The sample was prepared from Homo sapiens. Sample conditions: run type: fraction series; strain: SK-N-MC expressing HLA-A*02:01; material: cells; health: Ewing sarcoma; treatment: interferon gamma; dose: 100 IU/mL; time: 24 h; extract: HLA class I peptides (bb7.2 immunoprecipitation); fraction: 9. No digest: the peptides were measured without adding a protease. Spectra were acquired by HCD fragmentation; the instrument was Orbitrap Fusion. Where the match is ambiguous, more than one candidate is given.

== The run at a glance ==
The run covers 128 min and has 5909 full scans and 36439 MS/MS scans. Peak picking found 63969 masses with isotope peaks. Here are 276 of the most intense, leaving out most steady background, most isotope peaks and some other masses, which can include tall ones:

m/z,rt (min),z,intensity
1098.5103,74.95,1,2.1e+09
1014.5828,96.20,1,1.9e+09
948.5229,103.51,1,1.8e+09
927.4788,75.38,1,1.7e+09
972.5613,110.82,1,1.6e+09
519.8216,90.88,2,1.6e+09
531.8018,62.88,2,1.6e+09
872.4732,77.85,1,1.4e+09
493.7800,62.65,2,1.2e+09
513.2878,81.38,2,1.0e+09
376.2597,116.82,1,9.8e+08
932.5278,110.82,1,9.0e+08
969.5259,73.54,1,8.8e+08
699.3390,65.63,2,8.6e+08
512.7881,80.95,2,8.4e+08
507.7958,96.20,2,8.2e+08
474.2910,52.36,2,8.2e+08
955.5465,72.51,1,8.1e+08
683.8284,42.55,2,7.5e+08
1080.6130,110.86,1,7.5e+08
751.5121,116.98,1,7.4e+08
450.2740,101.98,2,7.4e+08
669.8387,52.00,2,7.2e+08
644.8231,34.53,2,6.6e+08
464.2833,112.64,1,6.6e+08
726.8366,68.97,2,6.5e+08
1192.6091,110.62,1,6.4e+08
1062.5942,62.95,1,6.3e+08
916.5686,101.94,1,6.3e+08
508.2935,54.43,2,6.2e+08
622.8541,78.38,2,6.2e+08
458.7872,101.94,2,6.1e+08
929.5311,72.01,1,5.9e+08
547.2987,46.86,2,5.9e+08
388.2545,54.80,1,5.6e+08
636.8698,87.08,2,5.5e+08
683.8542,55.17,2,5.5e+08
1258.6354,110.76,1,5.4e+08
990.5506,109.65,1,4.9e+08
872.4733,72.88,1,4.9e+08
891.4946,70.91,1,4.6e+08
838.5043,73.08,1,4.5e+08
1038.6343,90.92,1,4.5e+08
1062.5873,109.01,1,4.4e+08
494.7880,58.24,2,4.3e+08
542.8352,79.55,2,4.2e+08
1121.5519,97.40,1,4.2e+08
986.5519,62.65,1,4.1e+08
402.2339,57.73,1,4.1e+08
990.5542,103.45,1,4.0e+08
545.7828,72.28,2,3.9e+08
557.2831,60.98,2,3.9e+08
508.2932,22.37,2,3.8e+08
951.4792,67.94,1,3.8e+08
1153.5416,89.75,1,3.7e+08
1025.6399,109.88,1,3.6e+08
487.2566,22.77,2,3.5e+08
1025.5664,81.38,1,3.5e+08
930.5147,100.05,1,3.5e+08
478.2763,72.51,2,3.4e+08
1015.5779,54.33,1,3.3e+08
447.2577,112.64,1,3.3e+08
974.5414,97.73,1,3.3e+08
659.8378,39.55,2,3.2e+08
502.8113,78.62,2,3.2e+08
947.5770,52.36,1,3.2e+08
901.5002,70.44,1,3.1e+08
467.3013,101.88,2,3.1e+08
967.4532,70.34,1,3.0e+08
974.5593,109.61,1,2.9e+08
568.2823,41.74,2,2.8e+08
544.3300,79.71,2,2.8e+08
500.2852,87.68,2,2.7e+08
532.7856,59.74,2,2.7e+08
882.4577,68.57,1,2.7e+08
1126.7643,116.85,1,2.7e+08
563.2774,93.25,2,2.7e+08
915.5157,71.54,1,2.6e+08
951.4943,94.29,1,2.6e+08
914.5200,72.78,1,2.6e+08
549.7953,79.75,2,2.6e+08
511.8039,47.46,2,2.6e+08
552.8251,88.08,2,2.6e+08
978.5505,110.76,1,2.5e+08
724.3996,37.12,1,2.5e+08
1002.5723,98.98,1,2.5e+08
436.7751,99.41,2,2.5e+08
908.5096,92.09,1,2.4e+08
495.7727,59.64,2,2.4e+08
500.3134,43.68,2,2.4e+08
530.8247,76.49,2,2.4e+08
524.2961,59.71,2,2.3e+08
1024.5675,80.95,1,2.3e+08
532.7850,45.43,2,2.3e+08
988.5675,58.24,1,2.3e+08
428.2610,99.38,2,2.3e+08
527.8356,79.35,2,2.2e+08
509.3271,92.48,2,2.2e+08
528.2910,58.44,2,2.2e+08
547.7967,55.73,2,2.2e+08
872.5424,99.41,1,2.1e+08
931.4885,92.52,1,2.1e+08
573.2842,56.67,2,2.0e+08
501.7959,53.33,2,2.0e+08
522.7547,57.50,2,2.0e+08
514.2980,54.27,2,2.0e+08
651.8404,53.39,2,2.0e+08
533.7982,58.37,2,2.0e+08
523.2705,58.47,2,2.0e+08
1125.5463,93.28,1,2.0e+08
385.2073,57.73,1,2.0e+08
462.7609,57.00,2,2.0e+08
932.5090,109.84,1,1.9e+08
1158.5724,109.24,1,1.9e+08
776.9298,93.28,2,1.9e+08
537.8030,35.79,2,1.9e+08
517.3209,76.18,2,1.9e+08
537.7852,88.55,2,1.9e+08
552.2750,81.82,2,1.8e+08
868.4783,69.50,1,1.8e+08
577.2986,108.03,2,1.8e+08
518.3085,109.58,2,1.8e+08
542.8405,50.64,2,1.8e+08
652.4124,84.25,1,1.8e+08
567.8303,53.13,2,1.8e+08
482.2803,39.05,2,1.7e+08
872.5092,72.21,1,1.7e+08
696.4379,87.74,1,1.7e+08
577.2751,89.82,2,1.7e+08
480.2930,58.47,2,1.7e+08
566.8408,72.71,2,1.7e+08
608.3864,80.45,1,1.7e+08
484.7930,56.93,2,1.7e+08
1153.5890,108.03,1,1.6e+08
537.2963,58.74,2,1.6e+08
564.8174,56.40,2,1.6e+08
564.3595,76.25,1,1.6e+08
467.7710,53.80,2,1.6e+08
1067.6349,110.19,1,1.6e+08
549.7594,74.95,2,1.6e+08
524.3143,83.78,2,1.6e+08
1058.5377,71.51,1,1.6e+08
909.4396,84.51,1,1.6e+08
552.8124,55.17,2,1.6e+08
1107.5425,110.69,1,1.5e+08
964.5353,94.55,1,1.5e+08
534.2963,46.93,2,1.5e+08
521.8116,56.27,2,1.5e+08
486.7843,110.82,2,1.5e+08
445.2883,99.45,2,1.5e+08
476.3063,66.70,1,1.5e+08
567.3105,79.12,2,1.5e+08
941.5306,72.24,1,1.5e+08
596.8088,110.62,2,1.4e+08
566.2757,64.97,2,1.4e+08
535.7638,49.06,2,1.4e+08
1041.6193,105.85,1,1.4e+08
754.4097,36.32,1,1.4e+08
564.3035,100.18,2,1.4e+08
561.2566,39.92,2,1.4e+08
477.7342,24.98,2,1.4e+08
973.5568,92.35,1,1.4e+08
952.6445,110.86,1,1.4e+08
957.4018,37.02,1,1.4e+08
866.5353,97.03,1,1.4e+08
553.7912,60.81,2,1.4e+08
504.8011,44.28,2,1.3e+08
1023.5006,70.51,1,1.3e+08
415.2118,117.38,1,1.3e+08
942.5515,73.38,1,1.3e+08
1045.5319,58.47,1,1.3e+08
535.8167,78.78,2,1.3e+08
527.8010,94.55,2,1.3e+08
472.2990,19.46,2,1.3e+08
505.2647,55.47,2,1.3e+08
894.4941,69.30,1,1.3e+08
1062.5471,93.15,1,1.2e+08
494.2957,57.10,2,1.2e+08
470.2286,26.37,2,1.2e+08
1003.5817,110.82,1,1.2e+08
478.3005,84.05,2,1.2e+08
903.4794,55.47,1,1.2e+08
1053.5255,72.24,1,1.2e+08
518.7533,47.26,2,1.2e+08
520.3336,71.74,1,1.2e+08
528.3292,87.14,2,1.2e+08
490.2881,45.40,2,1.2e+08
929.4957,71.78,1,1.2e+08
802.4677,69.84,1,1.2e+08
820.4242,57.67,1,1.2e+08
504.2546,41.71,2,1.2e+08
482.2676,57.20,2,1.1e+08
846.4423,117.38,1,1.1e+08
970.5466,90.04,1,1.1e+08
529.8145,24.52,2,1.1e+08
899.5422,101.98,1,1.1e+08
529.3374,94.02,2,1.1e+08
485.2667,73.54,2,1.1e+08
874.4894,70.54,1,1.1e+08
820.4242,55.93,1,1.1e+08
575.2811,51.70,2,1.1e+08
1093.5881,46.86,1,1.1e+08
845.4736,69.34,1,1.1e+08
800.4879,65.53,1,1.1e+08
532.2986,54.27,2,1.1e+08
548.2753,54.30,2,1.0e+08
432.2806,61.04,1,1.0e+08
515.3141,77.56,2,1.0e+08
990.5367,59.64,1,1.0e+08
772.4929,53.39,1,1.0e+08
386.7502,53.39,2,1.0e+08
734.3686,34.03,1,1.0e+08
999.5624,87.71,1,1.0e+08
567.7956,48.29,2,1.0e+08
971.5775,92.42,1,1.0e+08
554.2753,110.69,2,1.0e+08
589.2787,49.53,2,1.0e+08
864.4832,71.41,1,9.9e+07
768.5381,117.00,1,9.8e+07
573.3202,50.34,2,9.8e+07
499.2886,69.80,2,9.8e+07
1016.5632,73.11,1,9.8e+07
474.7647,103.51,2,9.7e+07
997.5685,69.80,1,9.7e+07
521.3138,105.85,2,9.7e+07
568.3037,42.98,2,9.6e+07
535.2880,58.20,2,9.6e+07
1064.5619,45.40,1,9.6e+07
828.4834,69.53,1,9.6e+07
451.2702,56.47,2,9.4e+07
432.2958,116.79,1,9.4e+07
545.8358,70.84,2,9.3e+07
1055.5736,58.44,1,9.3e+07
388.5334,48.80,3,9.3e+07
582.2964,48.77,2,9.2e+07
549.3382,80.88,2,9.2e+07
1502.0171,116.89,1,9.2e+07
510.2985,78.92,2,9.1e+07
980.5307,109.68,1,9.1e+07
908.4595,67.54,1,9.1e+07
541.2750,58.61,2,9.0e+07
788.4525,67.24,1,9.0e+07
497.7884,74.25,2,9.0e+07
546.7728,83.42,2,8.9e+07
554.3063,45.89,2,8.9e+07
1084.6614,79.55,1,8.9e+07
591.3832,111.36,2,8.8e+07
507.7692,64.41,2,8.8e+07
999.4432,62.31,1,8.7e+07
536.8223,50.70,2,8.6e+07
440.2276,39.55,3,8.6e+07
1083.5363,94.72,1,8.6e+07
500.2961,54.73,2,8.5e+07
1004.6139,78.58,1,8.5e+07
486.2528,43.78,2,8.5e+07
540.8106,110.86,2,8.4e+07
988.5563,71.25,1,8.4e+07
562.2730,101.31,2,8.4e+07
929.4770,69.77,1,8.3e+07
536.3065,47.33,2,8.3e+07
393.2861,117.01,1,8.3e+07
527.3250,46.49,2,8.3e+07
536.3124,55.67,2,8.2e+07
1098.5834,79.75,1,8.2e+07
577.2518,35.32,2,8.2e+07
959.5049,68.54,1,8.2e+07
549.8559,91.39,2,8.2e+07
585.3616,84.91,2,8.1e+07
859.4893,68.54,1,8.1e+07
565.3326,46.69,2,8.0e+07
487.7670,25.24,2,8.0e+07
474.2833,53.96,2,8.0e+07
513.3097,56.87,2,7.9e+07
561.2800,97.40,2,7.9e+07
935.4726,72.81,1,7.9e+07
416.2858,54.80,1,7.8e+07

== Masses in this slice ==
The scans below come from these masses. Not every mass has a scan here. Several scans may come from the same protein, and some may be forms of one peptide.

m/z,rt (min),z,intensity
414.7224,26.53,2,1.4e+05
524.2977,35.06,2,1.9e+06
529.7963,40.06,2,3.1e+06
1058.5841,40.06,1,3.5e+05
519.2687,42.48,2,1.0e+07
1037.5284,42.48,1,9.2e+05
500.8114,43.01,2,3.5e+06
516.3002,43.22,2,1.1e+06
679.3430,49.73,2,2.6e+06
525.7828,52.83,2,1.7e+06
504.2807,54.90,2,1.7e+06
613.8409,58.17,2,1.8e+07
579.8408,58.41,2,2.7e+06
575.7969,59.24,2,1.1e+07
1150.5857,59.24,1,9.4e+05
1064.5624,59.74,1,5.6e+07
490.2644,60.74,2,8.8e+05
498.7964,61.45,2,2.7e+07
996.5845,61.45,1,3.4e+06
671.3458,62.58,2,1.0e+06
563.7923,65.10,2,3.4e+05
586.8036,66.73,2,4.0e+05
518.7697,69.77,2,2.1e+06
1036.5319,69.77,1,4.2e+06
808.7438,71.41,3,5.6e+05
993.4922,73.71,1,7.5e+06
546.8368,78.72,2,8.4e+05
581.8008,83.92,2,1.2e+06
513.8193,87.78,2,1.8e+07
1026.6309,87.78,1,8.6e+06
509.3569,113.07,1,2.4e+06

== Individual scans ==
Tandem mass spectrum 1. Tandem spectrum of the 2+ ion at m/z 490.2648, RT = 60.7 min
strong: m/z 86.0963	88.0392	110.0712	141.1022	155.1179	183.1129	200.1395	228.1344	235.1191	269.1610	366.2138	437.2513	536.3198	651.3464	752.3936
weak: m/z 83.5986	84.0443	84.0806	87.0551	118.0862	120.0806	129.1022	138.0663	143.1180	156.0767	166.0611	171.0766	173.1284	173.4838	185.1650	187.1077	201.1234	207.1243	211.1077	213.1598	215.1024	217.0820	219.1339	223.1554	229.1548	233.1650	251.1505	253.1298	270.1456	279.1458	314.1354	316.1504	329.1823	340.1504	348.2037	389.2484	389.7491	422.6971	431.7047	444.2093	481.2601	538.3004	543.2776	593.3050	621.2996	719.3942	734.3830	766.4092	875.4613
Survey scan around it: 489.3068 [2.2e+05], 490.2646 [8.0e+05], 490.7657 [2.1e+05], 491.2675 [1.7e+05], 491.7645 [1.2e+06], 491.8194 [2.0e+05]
Sequences that fit:
  NITDVAPHL	confident, 99%
Protein: Volume-regulated anion channel subunit LRRC8D (LRRC8D, Q7L1W4)
Peaks accounted for: 269.16 y2, 366.21 y3, 437.25 y4, 536.32 y5, 651.35 y6, 752.39 y7, 228.13 b2, 329.18 b3, 444.21 b4, 543.28 b5, 251.15 y2-H2O, 348.20 y3-H2O, 734.38 y7-H2O, 211.11 b2-NH3, 87.06 a1, 200.14 a2, 481.26 precursor-H2O²⁺, 187.11 DV-CO internal, 207.12 PH-CO internal, 215.10 DV internal, 217.08 TD internal, 235.12 PH internal, 316.15 TDV internal, 86.10 immonium L/I, 88.04 immonium D, 110.07 immonium H

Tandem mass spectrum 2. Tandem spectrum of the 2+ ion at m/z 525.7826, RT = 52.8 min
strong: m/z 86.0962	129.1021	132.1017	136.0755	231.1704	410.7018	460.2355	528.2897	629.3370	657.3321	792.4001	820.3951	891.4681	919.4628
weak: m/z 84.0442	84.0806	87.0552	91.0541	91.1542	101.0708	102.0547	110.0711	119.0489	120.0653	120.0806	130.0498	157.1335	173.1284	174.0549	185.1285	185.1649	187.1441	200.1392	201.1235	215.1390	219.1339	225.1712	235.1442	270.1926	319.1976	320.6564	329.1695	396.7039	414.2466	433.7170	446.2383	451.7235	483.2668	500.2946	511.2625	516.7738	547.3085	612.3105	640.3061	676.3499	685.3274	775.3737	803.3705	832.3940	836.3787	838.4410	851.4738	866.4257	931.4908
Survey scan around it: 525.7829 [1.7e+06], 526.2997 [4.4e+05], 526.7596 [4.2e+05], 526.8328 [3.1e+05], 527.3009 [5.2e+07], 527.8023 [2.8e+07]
Sequences that fit:
  RLSGNEYVL	confident, 99%
Protein: High affinity cAMP-specific and IBMX-insensitive 3',5'-cyclic phosphodiesterase 8A (PDE8A, O60658)
Peaks accounted for: 132.10 y1, 231.17 y2, 270.19 b2, 414.25 b4, 528.29 b5, 657.33 b6, 329.17 b6²⁺, 820.40 b7, 410.70 b7²⁺, 919.46 b8, 460.24 b8²⁺, 511.26 b5-NH3, 640.31 b6-NH3, 320.66 b6-NH3²⁺, 803.37 b7-NH3, 451.72 b8-NH3²⁺, 500.29 a5, 629.34 a6, 792.40 a7, 891.47 a8, 516.77 precursor-H2O²⁺, 173.13 LS-CO internal, 201.12 LS internal, 84.04 immonium E-H2O, 86.10 immonium L/I, 87.06 immonium N, 102.05 immonium E, 136.08 immonium Y

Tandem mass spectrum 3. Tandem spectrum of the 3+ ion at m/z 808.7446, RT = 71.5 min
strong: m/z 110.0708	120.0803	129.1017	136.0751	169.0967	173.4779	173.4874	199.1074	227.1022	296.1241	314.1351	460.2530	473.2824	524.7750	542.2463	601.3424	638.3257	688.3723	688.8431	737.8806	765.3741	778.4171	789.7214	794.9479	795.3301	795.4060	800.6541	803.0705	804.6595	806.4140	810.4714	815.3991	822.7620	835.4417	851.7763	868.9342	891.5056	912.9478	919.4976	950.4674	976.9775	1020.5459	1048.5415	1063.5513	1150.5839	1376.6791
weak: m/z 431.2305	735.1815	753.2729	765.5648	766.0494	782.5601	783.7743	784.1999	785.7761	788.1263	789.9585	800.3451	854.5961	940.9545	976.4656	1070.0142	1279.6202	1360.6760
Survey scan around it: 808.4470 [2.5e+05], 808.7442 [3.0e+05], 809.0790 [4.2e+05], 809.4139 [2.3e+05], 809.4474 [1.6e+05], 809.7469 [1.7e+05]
Sequences that fit:
  SPRAPEPALEPESLDFSGAGQRL	confident, 99%
Protein: Neuropeptide W (NPW, Q8N729)
Peaks accounted for: 473.28 y4, 601.34 y6, 688.37 y7, 835.44 y8, 950.47 y9, 1063.55 y10, 1150.58 y11, 1279.62 y12, 1376.68 y13, 688.84 y13²⁺, 638.33 b6, 806.41 b8, 919.50 b9, 460.25 b9²⁺, 1048.54 b10, 524.78 b10²⁺, 737.88 b14²⁺, 868.93 b16²⁺, 940.95 b18²⁺, 976.47 b19²⁺, 778.42 a8, 891.51 a9, 1020.55 a10, 803.07 precursor-NH3³⁺, 169.10 AP internal, 199.11 PE-CO internal, 227.10 PE internal, 296.12 PES-H2O internal, 314.14 PES internal, 542.25 PESLD internal, 120.08 immonium F

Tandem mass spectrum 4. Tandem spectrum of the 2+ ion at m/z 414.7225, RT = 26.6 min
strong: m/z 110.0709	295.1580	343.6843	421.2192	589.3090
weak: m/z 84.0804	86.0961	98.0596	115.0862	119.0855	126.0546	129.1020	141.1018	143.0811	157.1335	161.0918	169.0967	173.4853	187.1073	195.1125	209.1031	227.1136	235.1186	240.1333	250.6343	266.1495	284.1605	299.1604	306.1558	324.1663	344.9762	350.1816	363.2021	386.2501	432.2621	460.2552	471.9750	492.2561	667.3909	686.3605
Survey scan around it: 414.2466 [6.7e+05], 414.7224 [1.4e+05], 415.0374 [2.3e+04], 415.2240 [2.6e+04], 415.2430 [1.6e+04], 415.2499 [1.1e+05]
Sequences that fit:
  AAPPAPPHA	probable, 95%
Protein: Period circadian protein homolog 2 (PER2, O15055)
Peaks accounted for: 227.11 y2, 324.17 y3, 421.22 y4, 492.26 y5, 589.31 y6, 295.16 y6²⁺, 686.36 y7, 343.68 y7²⁺, 143.08 b2, 240.13 b3, 209.10 y2-H2O, 306.16 y3-H2O, 115.09 a2, 141.10 AP-CO internal, 169.10 AP internal, 195.11 PP internal, 235.12 PH internal, 266.15 APP internal, 363.20 PPAP internal, 460.26 PPAPP internal, 110.07 immonium H

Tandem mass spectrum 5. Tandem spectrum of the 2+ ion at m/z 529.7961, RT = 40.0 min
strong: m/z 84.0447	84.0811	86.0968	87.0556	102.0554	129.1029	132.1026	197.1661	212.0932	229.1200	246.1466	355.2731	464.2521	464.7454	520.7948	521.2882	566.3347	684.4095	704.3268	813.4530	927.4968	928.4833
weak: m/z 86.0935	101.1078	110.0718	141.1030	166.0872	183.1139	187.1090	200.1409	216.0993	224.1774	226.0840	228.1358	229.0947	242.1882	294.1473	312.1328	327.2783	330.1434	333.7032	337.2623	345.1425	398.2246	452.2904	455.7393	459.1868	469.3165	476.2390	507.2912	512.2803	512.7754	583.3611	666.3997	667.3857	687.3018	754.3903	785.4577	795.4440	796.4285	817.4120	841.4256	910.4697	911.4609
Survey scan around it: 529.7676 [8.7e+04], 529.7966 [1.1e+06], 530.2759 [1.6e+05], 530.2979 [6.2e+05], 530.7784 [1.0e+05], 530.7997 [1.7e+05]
Sequences that fit:
  KIINNTENL	confident, 99%
Protein: Phosphoserine aminotransferase (PSAT1, Q9Y617)
Peaks accounted for: 132.10 y1, 246.15 y2, 476.24 y4, 704.33 y6, 817.41 y7, 242.19 b2, 355.27 b3, 469.32 b4, 583.36 b5, 684.41 b6, 813.45 b7, 927.50 b8, 464.25 b8²⁺, 228.14 y2-H2O, 229.12 y2-NH3, 687.30 y6-NH3, 224.18 b2-H2O, 337.26 b3-H2O, 452.29 b4-NH3, 566.33 b5-NH3, 666.40 b6-H2O, 667.39 b6-NH3, 333.70 b6-H2O²⁺, 795.44 b7-H2O, 796.43 b7-NH3, 398.22 b7-H2O²⁺, 910.47 b8-NH3, 455.74 b8-NH3²⁺, 101.11 a1, 327.28 a3, 785.46 a7, 520.79 precursor-H2O²⁺, 521.29 precursor-NH3²⁺, 216.10 NT internal, 229.09 NN internal, 312.13 NNT-H2O internal, 330.14 NNT internal, 345.14 NTE internal, 459.19 NNTE internal, 84.04 immonium E-H2O, 84.08 immonium K-NH3, 86.10 immonium L/I, 87.06 immonium N, 102.06 immonium E

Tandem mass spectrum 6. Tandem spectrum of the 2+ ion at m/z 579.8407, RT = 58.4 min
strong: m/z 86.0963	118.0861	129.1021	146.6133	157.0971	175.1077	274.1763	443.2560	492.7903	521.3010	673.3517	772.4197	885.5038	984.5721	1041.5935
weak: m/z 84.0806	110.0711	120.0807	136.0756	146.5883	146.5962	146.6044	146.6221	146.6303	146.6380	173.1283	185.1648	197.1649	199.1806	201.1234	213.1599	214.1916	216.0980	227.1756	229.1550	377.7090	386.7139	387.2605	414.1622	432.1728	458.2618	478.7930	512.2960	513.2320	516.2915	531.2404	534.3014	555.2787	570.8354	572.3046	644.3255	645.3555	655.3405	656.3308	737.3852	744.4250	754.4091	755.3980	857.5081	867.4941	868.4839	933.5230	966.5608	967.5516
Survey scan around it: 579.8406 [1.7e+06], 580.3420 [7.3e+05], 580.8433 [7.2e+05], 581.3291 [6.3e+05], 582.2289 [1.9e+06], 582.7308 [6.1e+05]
Sequences that fit:
  KLSENTVIVGV	confident, 99%
Protein: High affinity cAMP-specific and IBMX-insensitive 3',5'-cyclic phosphodiesterase 8A (PDE8A, O60658)
Peaks accounted for: 118.09 y1, 175.11 y2, 274.18 y3, 387.26 y4, 458.26 b4, 572.30 b5, 673.35 b6, 772.42 b7, 386.71 b7²⁺, 885.50 b8, 443.26 b8²⁺, 984.57 b9, 492.79 b9²⁺, 1041.59 b10, 521.30 b10²⁺, 157.10 y2-H2O, 555.28 b5-NH3, 655.34 b6-H2O, 656.33 b6-NH3, 754.41 b7-H2O, 755.40 b7-NH3, 377.71 b7-H2O²⁺, 867.49 b8-H2O, 868.48 b8-NH3, 966.56 b9-H2O, 967.55 b9-NH3, 512.30 b10-H2O²⁺, 214.19 a2, 645.36 a6, 744.43 a7, 857.51 a8, 570.84 precursor-H2O²⁺, 173.13 LS-CO internal, 185.16 VI-CO internal, 201.12 LS internal, 213.16 VI internal, 216.10 NT internal, 432.17 SENT internal, 84.08 immonium K-NH3, 86.10 immonium L/I

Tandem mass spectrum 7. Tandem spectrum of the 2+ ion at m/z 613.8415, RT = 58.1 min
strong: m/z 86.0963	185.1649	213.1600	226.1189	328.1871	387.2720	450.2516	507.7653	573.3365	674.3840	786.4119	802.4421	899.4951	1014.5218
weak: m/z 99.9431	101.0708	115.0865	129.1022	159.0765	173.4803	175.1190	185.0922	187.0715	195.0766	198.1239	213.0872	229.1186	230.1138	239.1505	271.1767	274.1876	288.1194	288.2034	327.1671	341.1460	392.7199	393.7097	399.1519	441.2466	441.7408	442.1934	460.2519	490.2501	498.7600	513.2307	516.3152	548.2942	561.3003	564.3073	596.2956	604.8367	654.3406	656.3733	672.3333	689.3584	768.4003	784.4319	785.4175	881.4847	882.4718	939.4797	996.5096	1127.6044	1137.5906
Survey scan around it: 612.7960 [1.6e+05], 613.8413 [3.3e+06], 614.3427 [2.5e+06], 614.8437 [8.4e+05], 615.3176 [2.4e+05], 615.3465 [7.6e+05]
Sequences that fit:
  VLDPQTGEVRL	confident, 99%
Protein: Homeobox protein SIX5 (SIX5, Q8N196)
Peaks accounted for: 288.20 y2, 387.27 y3, 516.32 y4, 573.34 y5, 674.38 y6, 802.44 y7, 899.50 y8, 450.25 y8²⁺, 1014.52 y9, 507.77 y9²⁺, 1127.60 y10, 564.31 y10²⁺, 213.16 b2, 328.19 b3, 654.34 b6, 939.48 b9, 548.29 b10²⁺, 271.18 y2-NH3, 656.37 y6-H2O, 784.43 y7-H2O, 785.42 y7-NH3, 392.72 y7-H2O²⁺, 881.48 y8-H2O, 882.47 y8-NH3, 441.25 y8-H2O²⁺, 441.74 y8-NH3²⁺, 996.51 y9-H2O, 498.76 y9-H2O²⁺, 185.16 a2, 604.84 precursor-H2O²⁺, 159.08 TG internal, 185.09 DP-CO internal, 187.07 GE internal, 198.12 PQ-CO internal, 213.09 DP internal, 226.12 PQ internal, 229.12 LD internal, 230.11 QT internal, 288.12 TGE internal, 327.17 PQT internal, 341.15 DPQ internal, 442.19 DPQT internal, 513.23 PQTGE internal, 86.10 immonium L/I, 101.07 immonium Q

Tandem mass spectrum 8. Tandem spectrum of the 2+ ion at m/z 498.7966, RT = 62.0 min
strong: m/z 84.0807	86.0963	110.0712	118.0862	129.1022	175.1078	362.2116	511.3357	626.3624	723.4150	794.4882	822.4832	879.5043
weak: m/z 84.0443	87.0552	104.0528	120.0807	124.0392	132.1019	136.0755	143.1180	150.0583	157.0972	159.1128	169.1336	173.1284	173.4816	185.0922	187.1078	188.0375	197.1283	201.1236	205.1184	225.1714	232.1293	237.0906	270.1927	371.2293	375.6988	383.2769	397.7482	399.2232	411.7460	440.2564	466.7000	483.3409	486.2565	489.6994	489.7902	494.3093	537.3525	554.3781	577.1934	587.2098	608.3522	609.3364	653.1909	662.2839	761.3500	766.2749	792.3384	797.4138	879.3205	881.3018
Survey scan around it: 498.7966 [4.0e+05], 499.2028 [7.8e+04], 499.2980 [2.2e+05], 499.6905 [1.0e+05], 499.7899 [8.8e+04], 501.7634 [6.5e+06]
Sequences that fit:
  RLLQDPVGV	confident, 99%
Protein: Regulator of G-protein signaling 12 (RGS12, O14924)
Peaks accounted for: 118.09 y1, 175.11 y2, 371.23 y4, 486.26 y5, 270.19 b2, 383.28 b3, 511.34 b4, 626.36 b5, 723.42 b6, 362.21 b6²⁺, 822.48 b7, 411.75 b7²⁺, 879.50 b8, 440.26 b8²⁺, 157.10 y2-H2O, 494.31 b4-NH3, 608.35 b5-H2O, 609.34 b5-NH3, 483.34 a4, 794.49 a7, 489.79 precursor-H2O²⁺, 169.13 PV-CO internal, 197.13 PV internal, 84.04 immonium Q-NH3, 86.10 immonium L/I

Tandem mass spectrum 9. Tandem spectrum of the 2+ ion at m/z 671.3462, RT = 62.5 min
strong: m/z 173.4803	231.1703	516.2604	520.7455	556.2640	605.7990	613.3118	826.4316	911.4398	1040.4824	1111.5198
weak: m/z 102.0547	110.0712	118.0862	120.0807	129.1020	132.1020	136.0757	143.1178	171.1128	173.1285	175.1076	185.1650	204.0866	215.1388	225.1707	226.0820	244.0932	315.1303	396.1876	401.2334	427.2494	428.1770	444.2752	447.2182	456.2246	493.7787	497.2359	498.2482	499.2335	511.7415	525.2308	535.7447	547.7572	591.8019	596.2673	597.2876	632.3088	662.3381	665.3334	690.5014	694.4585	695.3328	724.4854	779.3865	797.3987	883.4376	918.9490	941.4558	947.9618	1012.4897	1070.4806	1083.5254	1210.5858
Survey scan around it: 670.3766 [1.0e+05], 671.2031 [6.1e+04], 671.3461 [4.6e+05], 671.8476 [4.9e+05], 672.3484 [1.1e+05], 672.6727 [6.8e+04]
Sequences that fit:
  RLMDPPSNEAVL	confident, 99%
Protein: ATP-dependent DNA/RNA helicase DHX36 (DHX36, Q9H2U1)
Peaks accounted for: 132.10 y1, 231.17 y2, 826.43 y8, 941.46 y9, 401.23 b3, 516.26 b4, 613.31 b5, 797.40 b7, 911.44 b8, 456.22 b8²⁺, 1040.48 b9, 520.75 b9²⁺, 1111.52 b10, 556.26 b10²⁺, 1210.59 b11, 605.80 b11²⁺, 498.25 b4-H2O, 499.23 b4-NH3, 779.39 b7-H2O, 447.22 b8-H2O²⁺, 511.74 b9-H2O²⁺, 597.29 b11-NH3²⁺, 1012.49 a9, 1083.53 a10, 662.34 precursor-H2O²⁺, 143.12 AV-CO internal, 171.11 AV internal, 226.08 NE-H2O internal, 244.09 NE internal, 315.13 NEA internal, 396.19 PPSN internal, 428.18 PSNE internal, 525.23 PPSNE internal, 596.27 PPSNEA internal, 102.05 immonium E

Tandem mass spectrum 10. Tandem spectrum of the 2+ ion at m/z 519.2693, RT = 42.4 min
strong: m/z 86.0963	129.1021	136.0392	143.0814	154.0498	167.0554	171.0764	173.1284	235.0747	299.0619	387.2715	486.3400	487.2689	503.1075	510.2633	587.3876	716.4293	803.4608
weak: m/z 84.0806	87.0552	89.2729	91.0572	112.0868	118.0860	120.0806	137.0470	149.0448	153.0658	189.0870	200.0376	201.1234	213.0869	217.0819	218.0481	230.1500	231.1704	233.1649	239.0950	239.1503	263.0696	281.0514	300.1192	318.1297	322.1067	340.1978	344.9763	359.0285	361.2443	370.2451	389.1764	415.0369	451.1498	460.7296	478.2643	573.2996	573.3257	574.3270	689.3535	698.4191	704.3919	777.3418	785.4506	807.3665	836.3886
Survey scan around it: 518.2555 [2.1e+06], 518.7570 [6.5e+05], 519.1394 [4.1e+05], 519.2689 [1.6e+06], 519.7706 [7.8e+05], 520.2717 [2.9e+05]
Sequences that fit:
  SM(+15.99)SETVRLV	confident, 99%
Protein: Protein ERGIC-53 (LMAN1, P49257)
Peaks accounted for: 118.09 y1, 231.17 y2, 387.27 y3, 486.34 y4, 587.39 y5, 716.43 y6, 803.46 y7, 235.07 b2, 322.11 b3, 451.15 b4, 807.37 b7, 460.73 b8²⁺, 370.25 y3-NH3, 698.42 y6-H2O, 785.45 y7-H2O, 171.08 b2-CH4SO, 487.27 precursor-CH4SO²⁺, 510.26 precursor-H2O²⁺, 173.13 TV-CO internal, 189.09 SE-CO internal, 201.12 TV internal, 217.08 SE internal, 300.12 SET-H2O internal, 318.13 SET internal, 86.10 immonium L/I, 112.09 immonium R-NH3

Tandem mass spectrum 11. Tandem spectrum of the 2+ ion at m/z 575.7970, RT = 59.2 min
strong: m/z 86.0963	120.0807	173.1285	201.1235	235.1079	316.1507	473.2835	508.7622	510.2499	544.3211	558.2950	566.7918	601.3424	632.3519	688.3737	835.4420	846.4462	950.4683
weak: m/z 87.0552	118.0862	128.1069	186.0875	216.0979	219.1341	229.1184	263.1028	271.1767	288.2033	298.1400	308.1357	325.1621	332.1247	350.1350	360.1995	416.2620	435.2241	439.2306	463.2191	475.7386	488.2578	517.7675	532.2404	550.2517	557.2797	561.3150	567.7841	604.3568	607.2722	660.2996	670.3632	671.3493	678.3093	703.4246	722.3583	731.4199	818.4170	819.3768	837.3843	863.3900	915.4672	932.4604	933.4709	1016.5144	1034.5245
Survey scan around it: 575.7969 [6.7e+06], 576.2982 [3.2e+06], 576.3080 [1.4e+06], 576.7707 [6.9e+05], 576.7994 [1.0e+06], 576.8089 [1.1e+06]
Against scan 3, the neutral mass is about 1273.63 Da lighter. Shared peaks include that scan's y4, y6, y7, y8 and y9.
Sequences that fit:
  SLDFSGAGQRL	confident, 99%
Protein: Neuropeptide W (NPW, Q8N729)
Peaks accounted for: 288.20 y2, 416.26 y3, 473.28 y4, 544.32 y5, 601.34 y6, 688.37 y7, 835.44 y8, 950.47 y9, 475.74 y9²⁺, 201.12 b2, 316.15 b3, 463.22 b4, 550.25 b5, 607.27 b6, 678.31 b7, 863.39 b9, 510.25 b10²⁺, 271.18 y2-NH3, 670.36 y7-H2O, 671.35 y7-NH3, 818.42 y8-NH3, 932.46 y9-H2O, 298.14 b3-H2O, 532.24 b5-H2O, 660.30 b7-H2O, 173.13 a2, 435.22 a4, 566.79 precursor-H2O²⁺, 186.09 GQ internal, 216.10 SGA internal, 229.12 LD internal, 235.11 FS internal, 263.10 DF internal, 332.12 DFS-H2O internal, 350.14 DFS internal, 86.10 immonium L/I, 120.08 immonium F

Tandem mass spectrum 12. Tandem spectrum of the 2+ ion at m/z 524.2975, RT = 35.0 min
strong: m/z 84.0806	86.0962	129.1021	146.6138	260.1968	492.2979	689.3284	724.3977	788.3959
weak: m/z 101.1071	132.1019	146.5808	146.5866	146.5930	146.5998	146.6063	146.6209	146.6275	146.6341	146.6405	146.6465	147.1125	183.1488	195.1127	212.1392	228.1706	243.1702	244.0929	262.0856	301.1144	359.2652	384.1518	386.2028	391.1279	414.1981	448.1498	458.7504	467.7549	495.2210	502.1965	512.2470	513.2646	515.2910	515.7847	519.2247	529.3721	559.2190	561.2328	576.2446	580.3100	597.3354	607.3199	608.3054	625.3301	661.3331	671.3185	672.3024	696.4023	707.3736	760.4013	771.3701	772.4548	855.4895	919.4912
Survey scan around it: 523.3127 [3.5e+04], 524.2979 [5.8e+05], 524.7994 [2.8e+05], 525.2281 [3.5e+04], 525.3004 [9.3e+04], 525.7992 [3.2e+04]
Sequences that fit:
  KM(+15.99)NEGIVKL	confident, 99%
Protein: Otogelin-like protein (OTOGL, Q3ZCN5)
Peaks accounted for: 132.10 y1, 260.20 y2, 359.27 y3, 529.37 y5, 772.45 y7, 919.49 y8, 519.22 b4, 576.24 b5, 689.33 b6, 788.40 b7, 458.75 b8²⁺, 243.17 y2-NH3, 855.49 y8-CH4SO, 212.14 b2-CH4SO, 502.20 b4-NH3, 512.25 b5-CH4SO, 559.22 b5-NH3, 625.33 b6-CH4SO, 671.32 b6-H2O, 672.30 b6-NH3, 724.40 b7-CH4SO, 771.37 b7-NH3, 101.11 a1, 661.33 a6, 760.40 a7, 492.30 precursor-CH4SO²⁺, 515.29 precursor-H2O²⁺, 515.78 precursor-NH3²⁺, 301.11 NEG internal, 391.13 M(+15.99)NE internal, 414.20 NEGI internal, 448.15 M(+15.99)NEG internal, 84.08 immonium K-NH3, 86.10 immonium L/I

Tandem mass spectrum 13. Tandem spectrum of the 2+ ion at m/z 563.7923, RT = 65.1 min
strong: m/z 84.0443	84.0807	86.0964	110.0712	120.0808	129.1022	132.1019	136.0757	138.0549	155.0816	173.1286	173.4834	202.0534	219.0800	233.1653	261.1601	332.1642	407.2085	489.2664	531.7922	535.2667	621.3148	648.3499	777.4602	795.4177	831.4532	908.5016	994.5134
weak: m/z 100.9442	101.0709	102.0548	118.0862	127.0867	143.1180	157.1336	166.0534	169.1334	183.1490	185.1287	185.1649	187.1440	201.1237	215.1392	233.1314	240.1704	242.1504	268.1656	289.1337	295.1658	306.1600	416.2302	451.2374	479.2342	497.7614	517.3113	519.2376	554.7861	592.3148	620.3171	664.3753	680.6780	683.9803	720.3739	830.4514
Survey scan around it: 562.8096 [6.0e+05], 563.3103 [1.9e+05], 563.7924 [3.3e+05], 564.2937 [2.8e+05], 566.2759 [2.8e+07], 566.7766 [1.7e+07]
Sequences that fit:
  M(+15.99)ALFIQRMT	probable, 95%
Protein: Bile salt export pump (ABCB11, O95342)
Peaks accounted for: 407.21 y3, 535.27 y4, 648.35 y5, 795.42 y6, 908.50 y7, 219.08 b2, 332.16 b3, 479.23 b4, 592.31 b5, 720.37 b6, 102.05 y1-H2O, 155.08 b2-CH4SO, 268.17 b3-CH4SO, 451.24 a4, 531.79 precursor-CH4SO²⁺, 554.79 precursor-H2O²⁺, 157.13 AL-CO internal, 185.13 AL internal, 233.17 LF-CO internal, 242.15 IQ internal, 261.16 LF internal, 84.04 immonium Q-NH3, 86.10 immonium L/I, 101.07 immonium Q, 120.08 immonium F

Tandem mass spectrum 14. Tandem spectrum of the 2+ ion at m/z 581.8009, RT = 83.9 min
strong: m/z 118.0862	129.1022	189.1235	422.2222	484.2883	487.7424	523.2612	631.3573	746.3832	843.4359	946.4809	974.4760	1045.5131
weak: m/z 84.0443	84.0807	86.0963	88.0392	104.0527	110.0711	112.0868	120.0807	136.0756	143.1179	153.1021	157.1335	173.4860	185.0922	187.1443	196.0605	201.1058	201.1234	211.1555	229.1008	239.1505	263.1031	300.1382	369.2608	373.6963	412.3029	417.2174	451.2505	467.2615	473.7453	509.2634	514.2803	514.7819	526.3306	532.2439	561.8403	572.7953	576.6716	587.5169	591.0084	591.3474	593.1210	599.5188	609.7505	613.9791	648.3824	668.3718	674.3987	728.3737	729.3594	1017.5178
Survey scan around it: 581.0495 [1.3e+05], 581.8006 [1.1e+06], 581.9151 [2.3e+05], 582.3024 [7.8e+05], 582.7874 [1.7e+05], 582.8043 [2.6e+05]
Sequences that fit:
  RVLDFDPMAV	confident, 99%
Protein: ATP-dependent DNA helicase PIF1 (PIF1, Q9H611)
Peaks accounted for: 118.09 y1, 189.12 y2, 417.22 y4, 532.24 y5, 369.26 b3, 484.29 b4, 631.36 b5, 746.38 b6, 373.70 b6²⁺, 843.44 b7, 422.22 b7²⁺, 974.48 b8, 487.74 b8²⁺, 1045.51 b9, 523.26 b9²⁺, 239.15 b2-NH3, 467.26 b4-NH3, 728.37 b6-H2O, 729.36 b6-NH3, 946.48 a8, 1017.52 a9, 572.80 precursor-H2O²⁺, 201.11 PM-CO internal, 229.10 PM internal, 263.10 DF internal, 300.14 PMA internal, 86.10 immonium L/I, 88.04 immonium D, 104.05 immonium M, 112.09 immonium R-NH3, 120.08 immonium F

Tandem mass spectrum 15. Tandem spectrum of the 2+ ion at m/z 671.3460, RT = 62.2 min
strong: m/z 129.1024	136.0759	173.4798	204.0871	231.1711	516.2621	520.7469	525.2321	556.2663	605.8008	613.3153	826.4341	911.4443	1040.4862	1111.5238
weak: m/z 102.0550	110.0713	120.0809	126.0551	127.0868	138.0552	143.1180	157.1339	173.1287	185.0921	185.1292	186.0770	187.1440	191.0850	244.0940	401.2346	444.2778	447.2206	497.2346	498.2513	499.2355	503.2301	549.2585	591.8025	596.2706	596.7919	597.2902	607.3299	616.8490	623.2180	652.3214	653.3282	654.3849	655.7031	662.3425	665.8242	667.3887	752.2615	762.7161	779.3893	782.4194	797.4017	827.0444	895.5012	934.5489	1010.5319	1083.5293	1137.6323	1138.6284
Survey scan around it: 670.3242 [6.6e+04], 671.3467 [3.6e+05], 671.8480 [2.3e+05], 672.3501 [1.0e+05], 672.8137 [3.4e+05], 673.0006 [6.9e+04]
The same precursor as scan 9 and at about the same time. Recurring here: that scan's b8, b9, b9²⁺, b10, b10²⁺, b11²⁺, y2 and y8.
Sequences that fit:
  RLMDPPSNEAVL	confident, 99%
Protein: ATP-dependent DNA/RNA helicase DHX36 (DHX36, Q9H2U1)
Peaks accounted for: 231.17 y2, 826.43 y8, 401.23 b3, 516.26 b4, 613.32 b5, 797.40 b7, 911.44 b8, 1040.49 b9, 520.75 b9²⁺, 1111.52 b10, 556.27 b10²⁺, 605.80 b11²⁺, 498.25 b4-H2O, 499.24 b4-NH3, 779.39 b7-H2O, 447.22 b8-H2O²⁺, 596.79 b11-H2O²⁺, 597.29 b11-NH3²⁺, 1083.53 a10, 662.34 precursor-H2O²⁺, 185.09 PS internal, 244.09 NE internal, 525.23 PPSNE internal, 596.27 PPSNEA internal, 102.06 immonium E

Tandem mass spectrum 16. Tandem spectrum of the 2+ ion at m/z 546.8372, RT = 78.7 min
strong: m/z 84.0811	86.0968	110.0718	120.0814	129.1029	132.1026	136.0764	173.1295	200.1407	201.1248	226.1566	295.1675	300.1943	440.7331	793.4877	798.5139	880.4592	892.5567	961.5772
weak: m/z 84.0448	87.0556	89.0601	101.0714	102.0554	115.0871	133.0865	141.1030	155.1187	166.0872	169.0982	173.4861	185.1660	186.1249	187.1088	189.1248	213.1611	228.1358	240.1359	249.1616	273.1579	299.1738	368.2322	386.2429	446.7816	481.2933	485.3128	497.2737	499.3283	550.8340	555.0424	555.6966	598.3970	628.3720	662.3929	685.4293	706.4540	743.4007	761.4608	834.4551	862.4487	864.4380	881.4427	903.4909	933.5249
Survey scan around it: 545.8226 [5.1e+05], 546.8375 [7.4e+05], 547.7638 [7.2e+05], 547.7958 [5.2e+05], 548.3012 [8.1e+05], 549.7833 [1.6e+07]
Sequences that fit:
  SLVSGKILYI	confident, 99%
Protein: Period circadian protein homolog 2 (PER2, O15055)
Peaks accounted for: 132.10 y1, 295.17 y2, 706.45 y6, 793.49 y7, 892.56 y8, 446.78 y8²⁺, 201.12 b2, 300.19 b3, 685.43 b7, 798.51 b8, 961.58 b9, 481.29 b9²⁺, 173.13 a2, 169.10 VS-H2O internal, 185.17 LV-CO internal, 186.12 GK internal, 187.11 VS internal, 213.16 LV internal, 273.16 SGK internal, 386.24 SGKI internal, 84.08 immonium K-NH3, 86.10 immonium L/I, 136.08 immonium Y

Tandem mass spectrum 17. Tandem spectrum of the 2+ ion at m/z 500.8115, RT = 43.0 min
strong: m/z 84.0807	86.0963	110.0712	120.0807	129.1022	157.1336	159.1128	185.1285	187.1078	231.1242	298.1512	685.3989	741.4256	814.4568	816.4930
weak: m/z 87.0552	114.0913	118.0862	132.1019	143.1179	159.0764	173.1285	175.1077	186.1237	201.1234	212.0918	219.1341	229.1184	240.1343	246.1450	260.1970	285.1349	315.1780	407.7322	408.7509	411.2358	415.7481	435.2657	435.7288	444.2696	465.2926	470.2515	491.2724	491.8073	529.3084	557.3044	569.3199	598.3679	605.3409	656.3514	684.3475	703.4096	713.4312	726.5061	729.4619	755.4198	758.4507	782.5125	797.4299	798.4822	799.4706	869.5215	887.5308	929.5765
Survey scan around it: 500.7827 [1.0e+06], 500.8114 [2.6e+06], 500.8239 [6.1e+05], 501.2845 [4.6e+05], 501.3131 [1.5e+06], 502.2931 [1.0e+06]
Sequences that fit:
  ALSARLEKL	probable, 90%
  IASNVQKKL	unlikely, 10%
Another sequence also explains some of the peaks.
Protein: Speriolin-like protein (SPATC1L, Q9H0A9)
Peaks accounted for (best match): 132.10 y1, 260.20 y2, 729.46 y6, 816.49 y7, 408.75 y7²⁺, 929.58 y8, 465.29 y8²⁺, 185.13 b2, 741.43 b7, 869.52 b8, 435.27 b8²⁺, 114.09 y1-H2O, 798.48 y7-H2O, 799.47 y7-NH3, 157.13 a2, 713.43 a7, 491.81 precursor-H2O²⁺, 159.08 SA internal, 173.13 LS-CO internal, 201.12 LS internal, 315.18 SAR internal, 84.08 immonium K-NH3, 86.10 immonium L/I

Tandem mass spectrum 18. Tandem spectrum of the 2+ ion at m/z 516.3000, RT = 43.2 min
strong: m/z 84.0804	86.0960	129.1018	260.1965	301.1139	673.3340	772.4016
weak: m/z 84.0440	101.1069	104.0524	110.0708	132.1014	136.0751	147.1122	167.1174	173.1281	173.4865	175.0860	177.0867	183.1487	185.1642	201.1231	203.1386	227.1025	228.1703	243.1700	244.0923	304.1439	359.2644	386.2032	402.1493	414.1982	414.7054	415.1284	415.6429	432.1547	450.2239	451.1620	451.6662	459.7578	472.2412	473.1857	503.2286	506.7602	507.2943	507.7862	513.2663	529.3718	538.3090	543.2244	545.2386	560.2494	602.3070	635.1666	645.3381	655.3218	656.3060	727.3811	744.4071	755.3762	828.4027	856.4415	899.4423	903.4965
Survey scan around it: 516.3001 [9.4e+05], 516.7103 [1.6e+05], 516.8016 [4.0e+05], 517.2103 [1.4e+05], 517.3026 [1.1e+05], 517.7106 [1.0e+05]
Relative to scan 12, the neutral mass is about 16.00 Da lighter. Recurring here: that scan's y1, y2, y3 and y5. Moved by the same mass: scan 12's b4 to 503.23, b5 to 560.25, b6 to 673.33, b7 to 772.40, y8 to 903.50.
Sequences that fit:
  KMNEGIVKL	confident, 99%
Protein: Otogelin-like protein (OTOGL, Q3ZCN5)
Peaks accounted for: 132.10 y1, 260.20 y2, 359.26 y3, 529.37 y5, 903.50 y8, 503.23 b4, 560.25 b5, 673.33 b6, 772.40 b7, 243.17 y2-NH3, 543.22 b5-NH3, 655.32 b6-H2O, 656.31 b6-NH3, 755.38 b7-NH3, 101.11 a1, 645.34 a6, 744.41 a7, 507.29 precursor-H2O²⁺, 507.79 precursor-NH3²⁺, 301.11 NEG internal, 414.20 NEGI internal, 432.15 MNEG internal, 84.04 immonium E-H2O, 84.08 immonium K-NH3, 86.10 immonium L/I, 104.05 immonium M

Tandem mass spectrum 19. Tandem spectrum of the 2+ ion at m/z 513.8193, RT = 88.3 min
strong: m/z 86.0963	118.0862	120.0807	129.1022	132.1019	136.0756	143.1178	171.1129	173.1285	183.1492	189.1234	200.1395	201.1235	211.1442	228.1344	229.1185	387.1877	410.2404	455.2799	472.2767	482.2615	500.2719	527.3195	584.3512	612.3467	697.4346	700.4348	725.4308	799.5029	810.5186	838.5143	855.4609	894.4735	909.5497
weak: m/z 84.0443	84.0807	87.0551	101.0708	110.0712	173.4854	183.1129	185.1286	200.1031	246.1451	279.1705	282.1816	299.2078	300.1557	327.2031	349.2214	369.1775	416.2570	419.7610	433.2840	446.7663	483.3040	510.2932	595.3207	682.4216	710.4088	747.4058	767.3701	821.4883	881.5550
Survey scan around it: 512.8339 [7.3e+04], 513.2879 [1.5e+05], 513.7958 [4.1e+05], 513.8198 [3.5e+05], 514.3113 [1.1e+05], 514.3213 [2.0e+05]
Sequences that fit:
  NLVRELLAV	confident, 99%
Protein: Phosphoserine aminotransferase (PSAT1, Q9Y617)
Peaks accounted for: 118.09 y1, 189.12 y2, 700.43 y6, 799.50 y7, 228.13 b2, 327.20 b3, 483.30 b4, 612.35 b5, 725.43 b6, 838.51 b7, 419.76 b7²⁺, 909.55 b8, 455.28 b8²⁺, 171.11 y2-H2O, 682.42 y6-H2O, 595.32 b5-NH3, 821.49 b7-NH3, 446.77 b8-NH3²⁺, 87.06 a1, 200.14 a2, 299.21 a3, 584.35 a5, 697.43 a6, 810.52 a7, 881.56 a8, 185.13 LA internal, 84.04 immonium E-H2O, 86.10 immonium L/I

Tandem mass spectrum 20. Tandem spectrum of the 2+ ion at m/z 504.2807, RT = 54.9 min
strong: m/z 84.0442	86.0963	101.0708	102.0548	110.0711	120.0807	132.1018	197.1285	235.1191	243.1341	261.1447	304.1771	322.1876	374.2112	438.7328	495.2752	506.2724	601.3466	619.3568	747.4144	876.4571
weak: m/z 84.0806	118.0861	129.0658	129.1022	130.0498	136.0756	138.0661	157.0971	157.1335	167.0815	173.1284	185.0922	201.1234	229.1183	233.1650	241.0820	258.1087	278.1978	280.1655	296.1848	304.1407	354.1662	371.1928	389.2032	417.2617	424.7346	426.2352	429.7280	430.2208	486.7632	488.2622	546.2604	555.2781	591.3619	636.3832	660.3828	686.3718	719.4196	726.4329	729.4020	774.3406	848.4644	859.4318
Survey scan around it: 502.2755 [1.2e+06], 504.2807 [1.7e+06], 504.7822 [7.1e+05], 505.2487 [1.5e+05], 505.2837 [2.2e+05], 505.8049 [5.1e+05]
Sequences that fit:
  ALHPSIQEL	confident, 99%
Protein: Period circadian protein homolog 2 (PER2, O15055)
Peaks accounted for: 132.10 y1, 261.14 y2, 389.20 y3, 686.37 y6, 322.19 b3, 506.27 b5, 619.36 b6, 747.41 b7, 374.21 b7²⁺, 876.46 b8, 438.73 b8²⁺, 243.13 y2-H2O, 371.19 y3-H2O, 304.18 b3-H2O, 488.26 b5-H2O, 601.35 b6-H2O, 729.40 b7-H2O, 859.43 b8-NH3, 429.73 b8-H2O²⁺, 430.22 b8-NH3²⁺, 157.13 a2, 591.36 a6, 719.42 a7, 848.46 a8, 495.28 precursor-H2O²⁺, 157.10 PS-CO internal, 167.08 PS-H2O internal, 173.13 SI-CO internal, 185.09 PS internal, 201.12 SI internal, 235.12 HP internal, 258.11 QE internal, 426.24 PSIQ internal, 555.28 PSIQE internal, 84.04 immonium E-H2O, 86.10 immonium L/I, 101.07 immonium Q, 102.05 immonium E, 110.07 immonium H

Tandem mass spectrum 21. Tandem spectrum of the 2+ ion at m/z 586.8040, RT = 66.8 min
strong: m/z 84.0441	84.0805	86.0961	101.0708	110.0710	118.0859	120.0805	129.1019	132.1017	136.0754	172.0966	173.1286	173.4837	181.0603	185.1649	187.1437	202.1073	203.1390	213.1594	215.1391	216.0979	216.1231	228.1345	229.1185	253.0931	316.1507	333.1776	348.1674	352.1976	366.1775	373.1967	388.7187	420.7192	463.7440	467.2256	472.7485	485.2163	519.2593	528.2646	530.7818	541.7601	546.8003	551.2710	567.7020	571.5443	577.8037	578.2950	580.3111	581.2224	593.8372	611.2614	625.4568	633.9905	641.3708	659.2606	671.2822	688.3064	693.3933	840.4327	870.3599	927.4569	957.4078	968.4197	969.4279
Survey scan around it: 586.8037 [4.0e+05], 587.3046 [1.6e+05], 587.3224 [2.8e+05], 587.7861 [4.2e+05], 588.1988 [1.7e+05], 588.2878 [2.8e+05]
Sequences that fit:
  TLHDLLM(+15.99)SQV	confident, 99%
Protein: ATP-dependent DNA/RNA helicase DHX36 (DHX36, Q9H2U1)
Peaks accounted for: 118.09 y1, 333.18 y3, 215.14 b2, 352.20 b3, 467.23 b4, 580.31 b5, 693.39 b6, 840.43 b7, 420.72 b7²⁺, 927.46 b8, 528.26 b9²⁺, 228.13 y2-H2O, 229.12 y2-NH3, 316.15 y3-NH3, 519.26 b9-H2O²⁺, 187.14 a2, 577.80 precursor-H2O²⁺, 578.30 precursor-NH3²⁺, 366.18 LHD internal, 84.04 immonium Q-NH3, 86.10 immonium L/I, 101.07 immonium Q, 110.07 immonium H

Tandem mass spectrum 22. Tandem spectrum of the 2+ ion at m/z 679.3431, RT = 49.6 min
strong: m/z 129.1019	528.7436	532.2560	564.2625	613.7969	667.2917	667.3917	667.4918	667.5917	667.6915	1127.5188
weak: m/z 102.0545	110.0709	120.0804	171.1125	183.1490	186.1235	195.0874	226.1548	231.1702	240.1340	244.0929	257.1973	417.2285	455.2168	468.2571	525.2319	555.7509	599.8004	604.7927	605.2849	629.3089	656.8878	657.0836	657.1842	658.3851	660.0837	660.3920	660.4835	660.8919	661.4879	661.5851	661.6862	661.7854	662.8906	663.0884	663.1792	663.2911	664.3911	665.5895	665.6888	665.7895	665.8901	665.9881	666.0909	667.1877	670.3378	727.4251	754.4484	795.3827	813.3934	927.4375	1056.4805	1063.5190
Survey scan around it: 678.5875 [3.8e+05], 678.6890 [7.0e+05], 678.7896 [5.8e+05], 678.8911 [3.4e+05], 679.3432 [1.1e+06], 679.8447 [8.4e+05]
Against scan 9, this peptide measures about 15.99 Da heavier. Shared peaks include that scan's y2. Moved by the same mass: that scan's b3 to 417.23, b4 to 532.26, b5 to 629.31, b7 to 813.39, b8 to 927.44.
Sequences that fit:
  RLM(+15.99)DPPSNEAVL	confident, 99%
Protein: ATP-dependent DNA/RNA helicase DHX36 (DHX36, Q9H2U1)
Peaks accounted for: 231.17 y2, 417.23 b3, 532.26 b4, 629.31 b5, 813.39 b7, 927.44 b8, 1056.48 b9, 528.74 b9²⁺, 1127.52 b10, 564.26 b10²⁺, 613.80 b11²⁺, 468.26 b4-CH4SO, 795.38 b7-H2O, 455.22 b8-H2O²⁺, 1063.52 b10-CH4SO, 555.75 b10-NH3²⁺, 604.79 b11-H2O²⁺, 605.28 b11-NH3²⁺, 670.34 precursor-H2O²⁺, 102.05 immonium E

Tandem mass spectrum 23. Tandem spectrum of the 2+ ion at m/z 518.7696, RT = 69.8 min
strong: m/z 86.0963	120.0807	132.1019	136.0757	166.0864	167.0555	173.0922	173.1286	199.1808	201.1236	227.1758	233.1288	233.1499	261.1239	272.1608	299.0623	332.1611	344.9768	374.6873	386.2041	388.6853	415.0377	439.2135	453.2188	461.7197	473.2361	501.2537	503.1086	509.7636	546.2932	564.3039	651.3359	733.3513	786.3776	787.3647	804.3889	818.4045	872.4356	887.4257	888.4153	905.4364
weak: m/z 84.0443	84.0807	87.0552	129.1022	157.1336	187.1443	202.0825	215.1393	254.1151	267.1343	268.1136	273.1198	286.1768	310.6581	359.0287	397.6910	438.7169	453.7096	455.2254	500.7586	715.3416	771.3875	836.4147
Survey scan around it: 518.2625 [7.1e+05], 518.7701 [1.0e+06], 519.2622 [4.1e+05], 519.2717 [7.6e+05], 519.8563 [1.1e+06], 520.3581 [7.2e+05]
Sequences that fit:
  SLANSPYATL	confident, 99%
Protein: Zinc finger BED domain-containing protein 4 (ZBED4, O75132)
Peaks accounted for: 132.10 y1, 233.15 y2, 564.30 y5, 651.34 y6, 836.41 y8, 201.12 b2, 272.16 b3, 386.20 b4, 473.24 b5, 733.35 b7, 804.39 b8, 905.44 b9, 215.14 y2-H2O, 286.18 y3-H2O, 546.29 y5-H2O, 818.40 y8-H2O, 455.23 b5-H2O, 715.34 b7-H2O, 786.38 b8-H2O, 787.36 b8-NH3, 887.43 b9-H2O, 888.42 b9-NH3, 173.13 a2, 509.76 precursor-H2O²⁺, 173.09 AT internal, 202.08 NS internal, 233.13 PY-CO internal, 261.12 PY internal, 273.12 ANS internal, 332.16 PYA internal, 86.10 immonium L/I, 87.06 immonium N, 136.08 immonium Y

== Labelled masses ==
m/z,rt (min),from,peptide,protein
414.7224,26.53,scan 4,AAPPAPPHA,PER2
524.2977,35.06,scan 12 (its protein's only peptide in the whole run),KM(+15.99)NEGIVKL,OTOGL (rests on one peptide)
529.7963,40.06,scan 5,KIINNTENL,PSAT1
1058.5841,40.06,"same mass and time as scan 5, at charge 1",KIINNTENL,PSAT1
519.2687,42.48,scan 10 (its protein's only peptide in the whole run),SM(+15.99)SETVRLV,LMAN1 (rests on one peptide)
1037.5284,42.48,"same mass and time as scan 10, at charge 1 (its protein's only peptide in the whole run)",SM(+15.99)SETVRLV,LMAN1 (rests on one peptide)
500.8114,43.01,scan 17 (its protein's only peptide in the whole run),ALSARLEKL,SPATC1L (rests on one peptide)
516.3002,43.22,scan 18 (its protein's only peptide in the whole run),KMNEGIVKL,OTOGL (rests on one peptide)
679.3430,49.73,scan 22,RLM(+15.99)DPPSNEAVL,DHX36
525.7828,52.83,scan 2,RLSGNEYVL,PDE8A
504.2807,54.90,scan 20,ALHPSIQEL,PER2
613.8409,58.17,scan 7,VLDPQTGEVRL,SIX5
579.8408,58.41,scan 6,KLSENTVIVGV,PDE8A
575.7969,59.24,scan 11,SLDFSGAGQRL,NPW
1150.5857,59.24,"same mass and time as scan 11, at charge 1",SLDFSGAGQRL,NPW
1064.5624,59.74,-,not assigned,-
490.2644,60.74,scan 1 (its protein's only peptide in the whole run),NITDVAPHL,LRRC8D (rests on one peptide)
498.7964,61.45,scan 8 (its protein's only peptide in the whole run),RLLQDPVGV,RGS12 (rests on one peptide)
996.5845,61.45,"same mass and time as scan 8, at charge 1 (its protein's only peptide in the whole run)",RLLQDPVGV,RGS12 (rests on one peptide)
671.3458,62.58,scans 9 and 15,RLMDPPSNEAVL,DHX36
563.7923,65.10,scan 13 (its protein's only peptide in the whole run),M(+15.99)ALFIQRMT,ABCB11 (rests on one peptide)
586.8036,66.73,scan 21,TLHDLLM(+15.99)SQV,DHX36
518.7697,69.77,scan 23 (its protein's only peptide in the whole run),SLANSPYATL,ZBED4 (rests on one peptide)
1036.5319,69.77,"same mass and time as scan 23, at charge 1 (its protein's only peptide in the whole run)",SLANSPYATL,ZBED4 (rests on one peptide)
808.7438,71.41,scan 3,SPRAPEPALEPESLDFSGAGQRL,NPW
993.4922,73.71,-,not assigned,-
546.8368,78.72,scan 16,SLVSGKILYI,PER2
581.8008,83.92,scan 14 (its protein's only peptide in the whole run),RVLDFDPMAV,PIF1 (rests on one peptide)
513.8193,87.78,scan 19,NLVRELLAV,PSAT1
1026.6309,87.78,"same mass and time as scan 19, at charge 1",NLVRELLAV,PSAT1
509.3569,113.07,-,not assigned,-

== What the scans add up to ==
- Scans 2 and 6: 2 peptides of High affinity cAMP-specific and IBMX-insensitive 3',5'-cyclic phosphodiesterase 8A (PDE8A, O60658). These scans cover residues 151-161 and 455-463 of its 829 residues.
- Scans 3 and 11: 2 peptides of Neuropeptide W (NPW, Q8N729). These scans cover residues 117-139 of its 165 residues.
- Scans 4, 16 and 20: 3 peptides of Period circadian protein homolog 2 (PER2, O15055). These scans cover residues 198-207, 454-462 and 866-874 of its 1255 residues.
- Scans 5 and 19: 2 peptides of Phosphoserine aminotransferase (PSAT1, Q9Y617). These scans cover residues 51-66 of its 370 residues.
- Scans 9, 15, 21 and 22: 2 peptides of ATP-dependent DNA/RNA helicase DHX36 (DHX36, Q9H2U1). These scans cover residues 503-512 and 657-668 of its 1008 residues.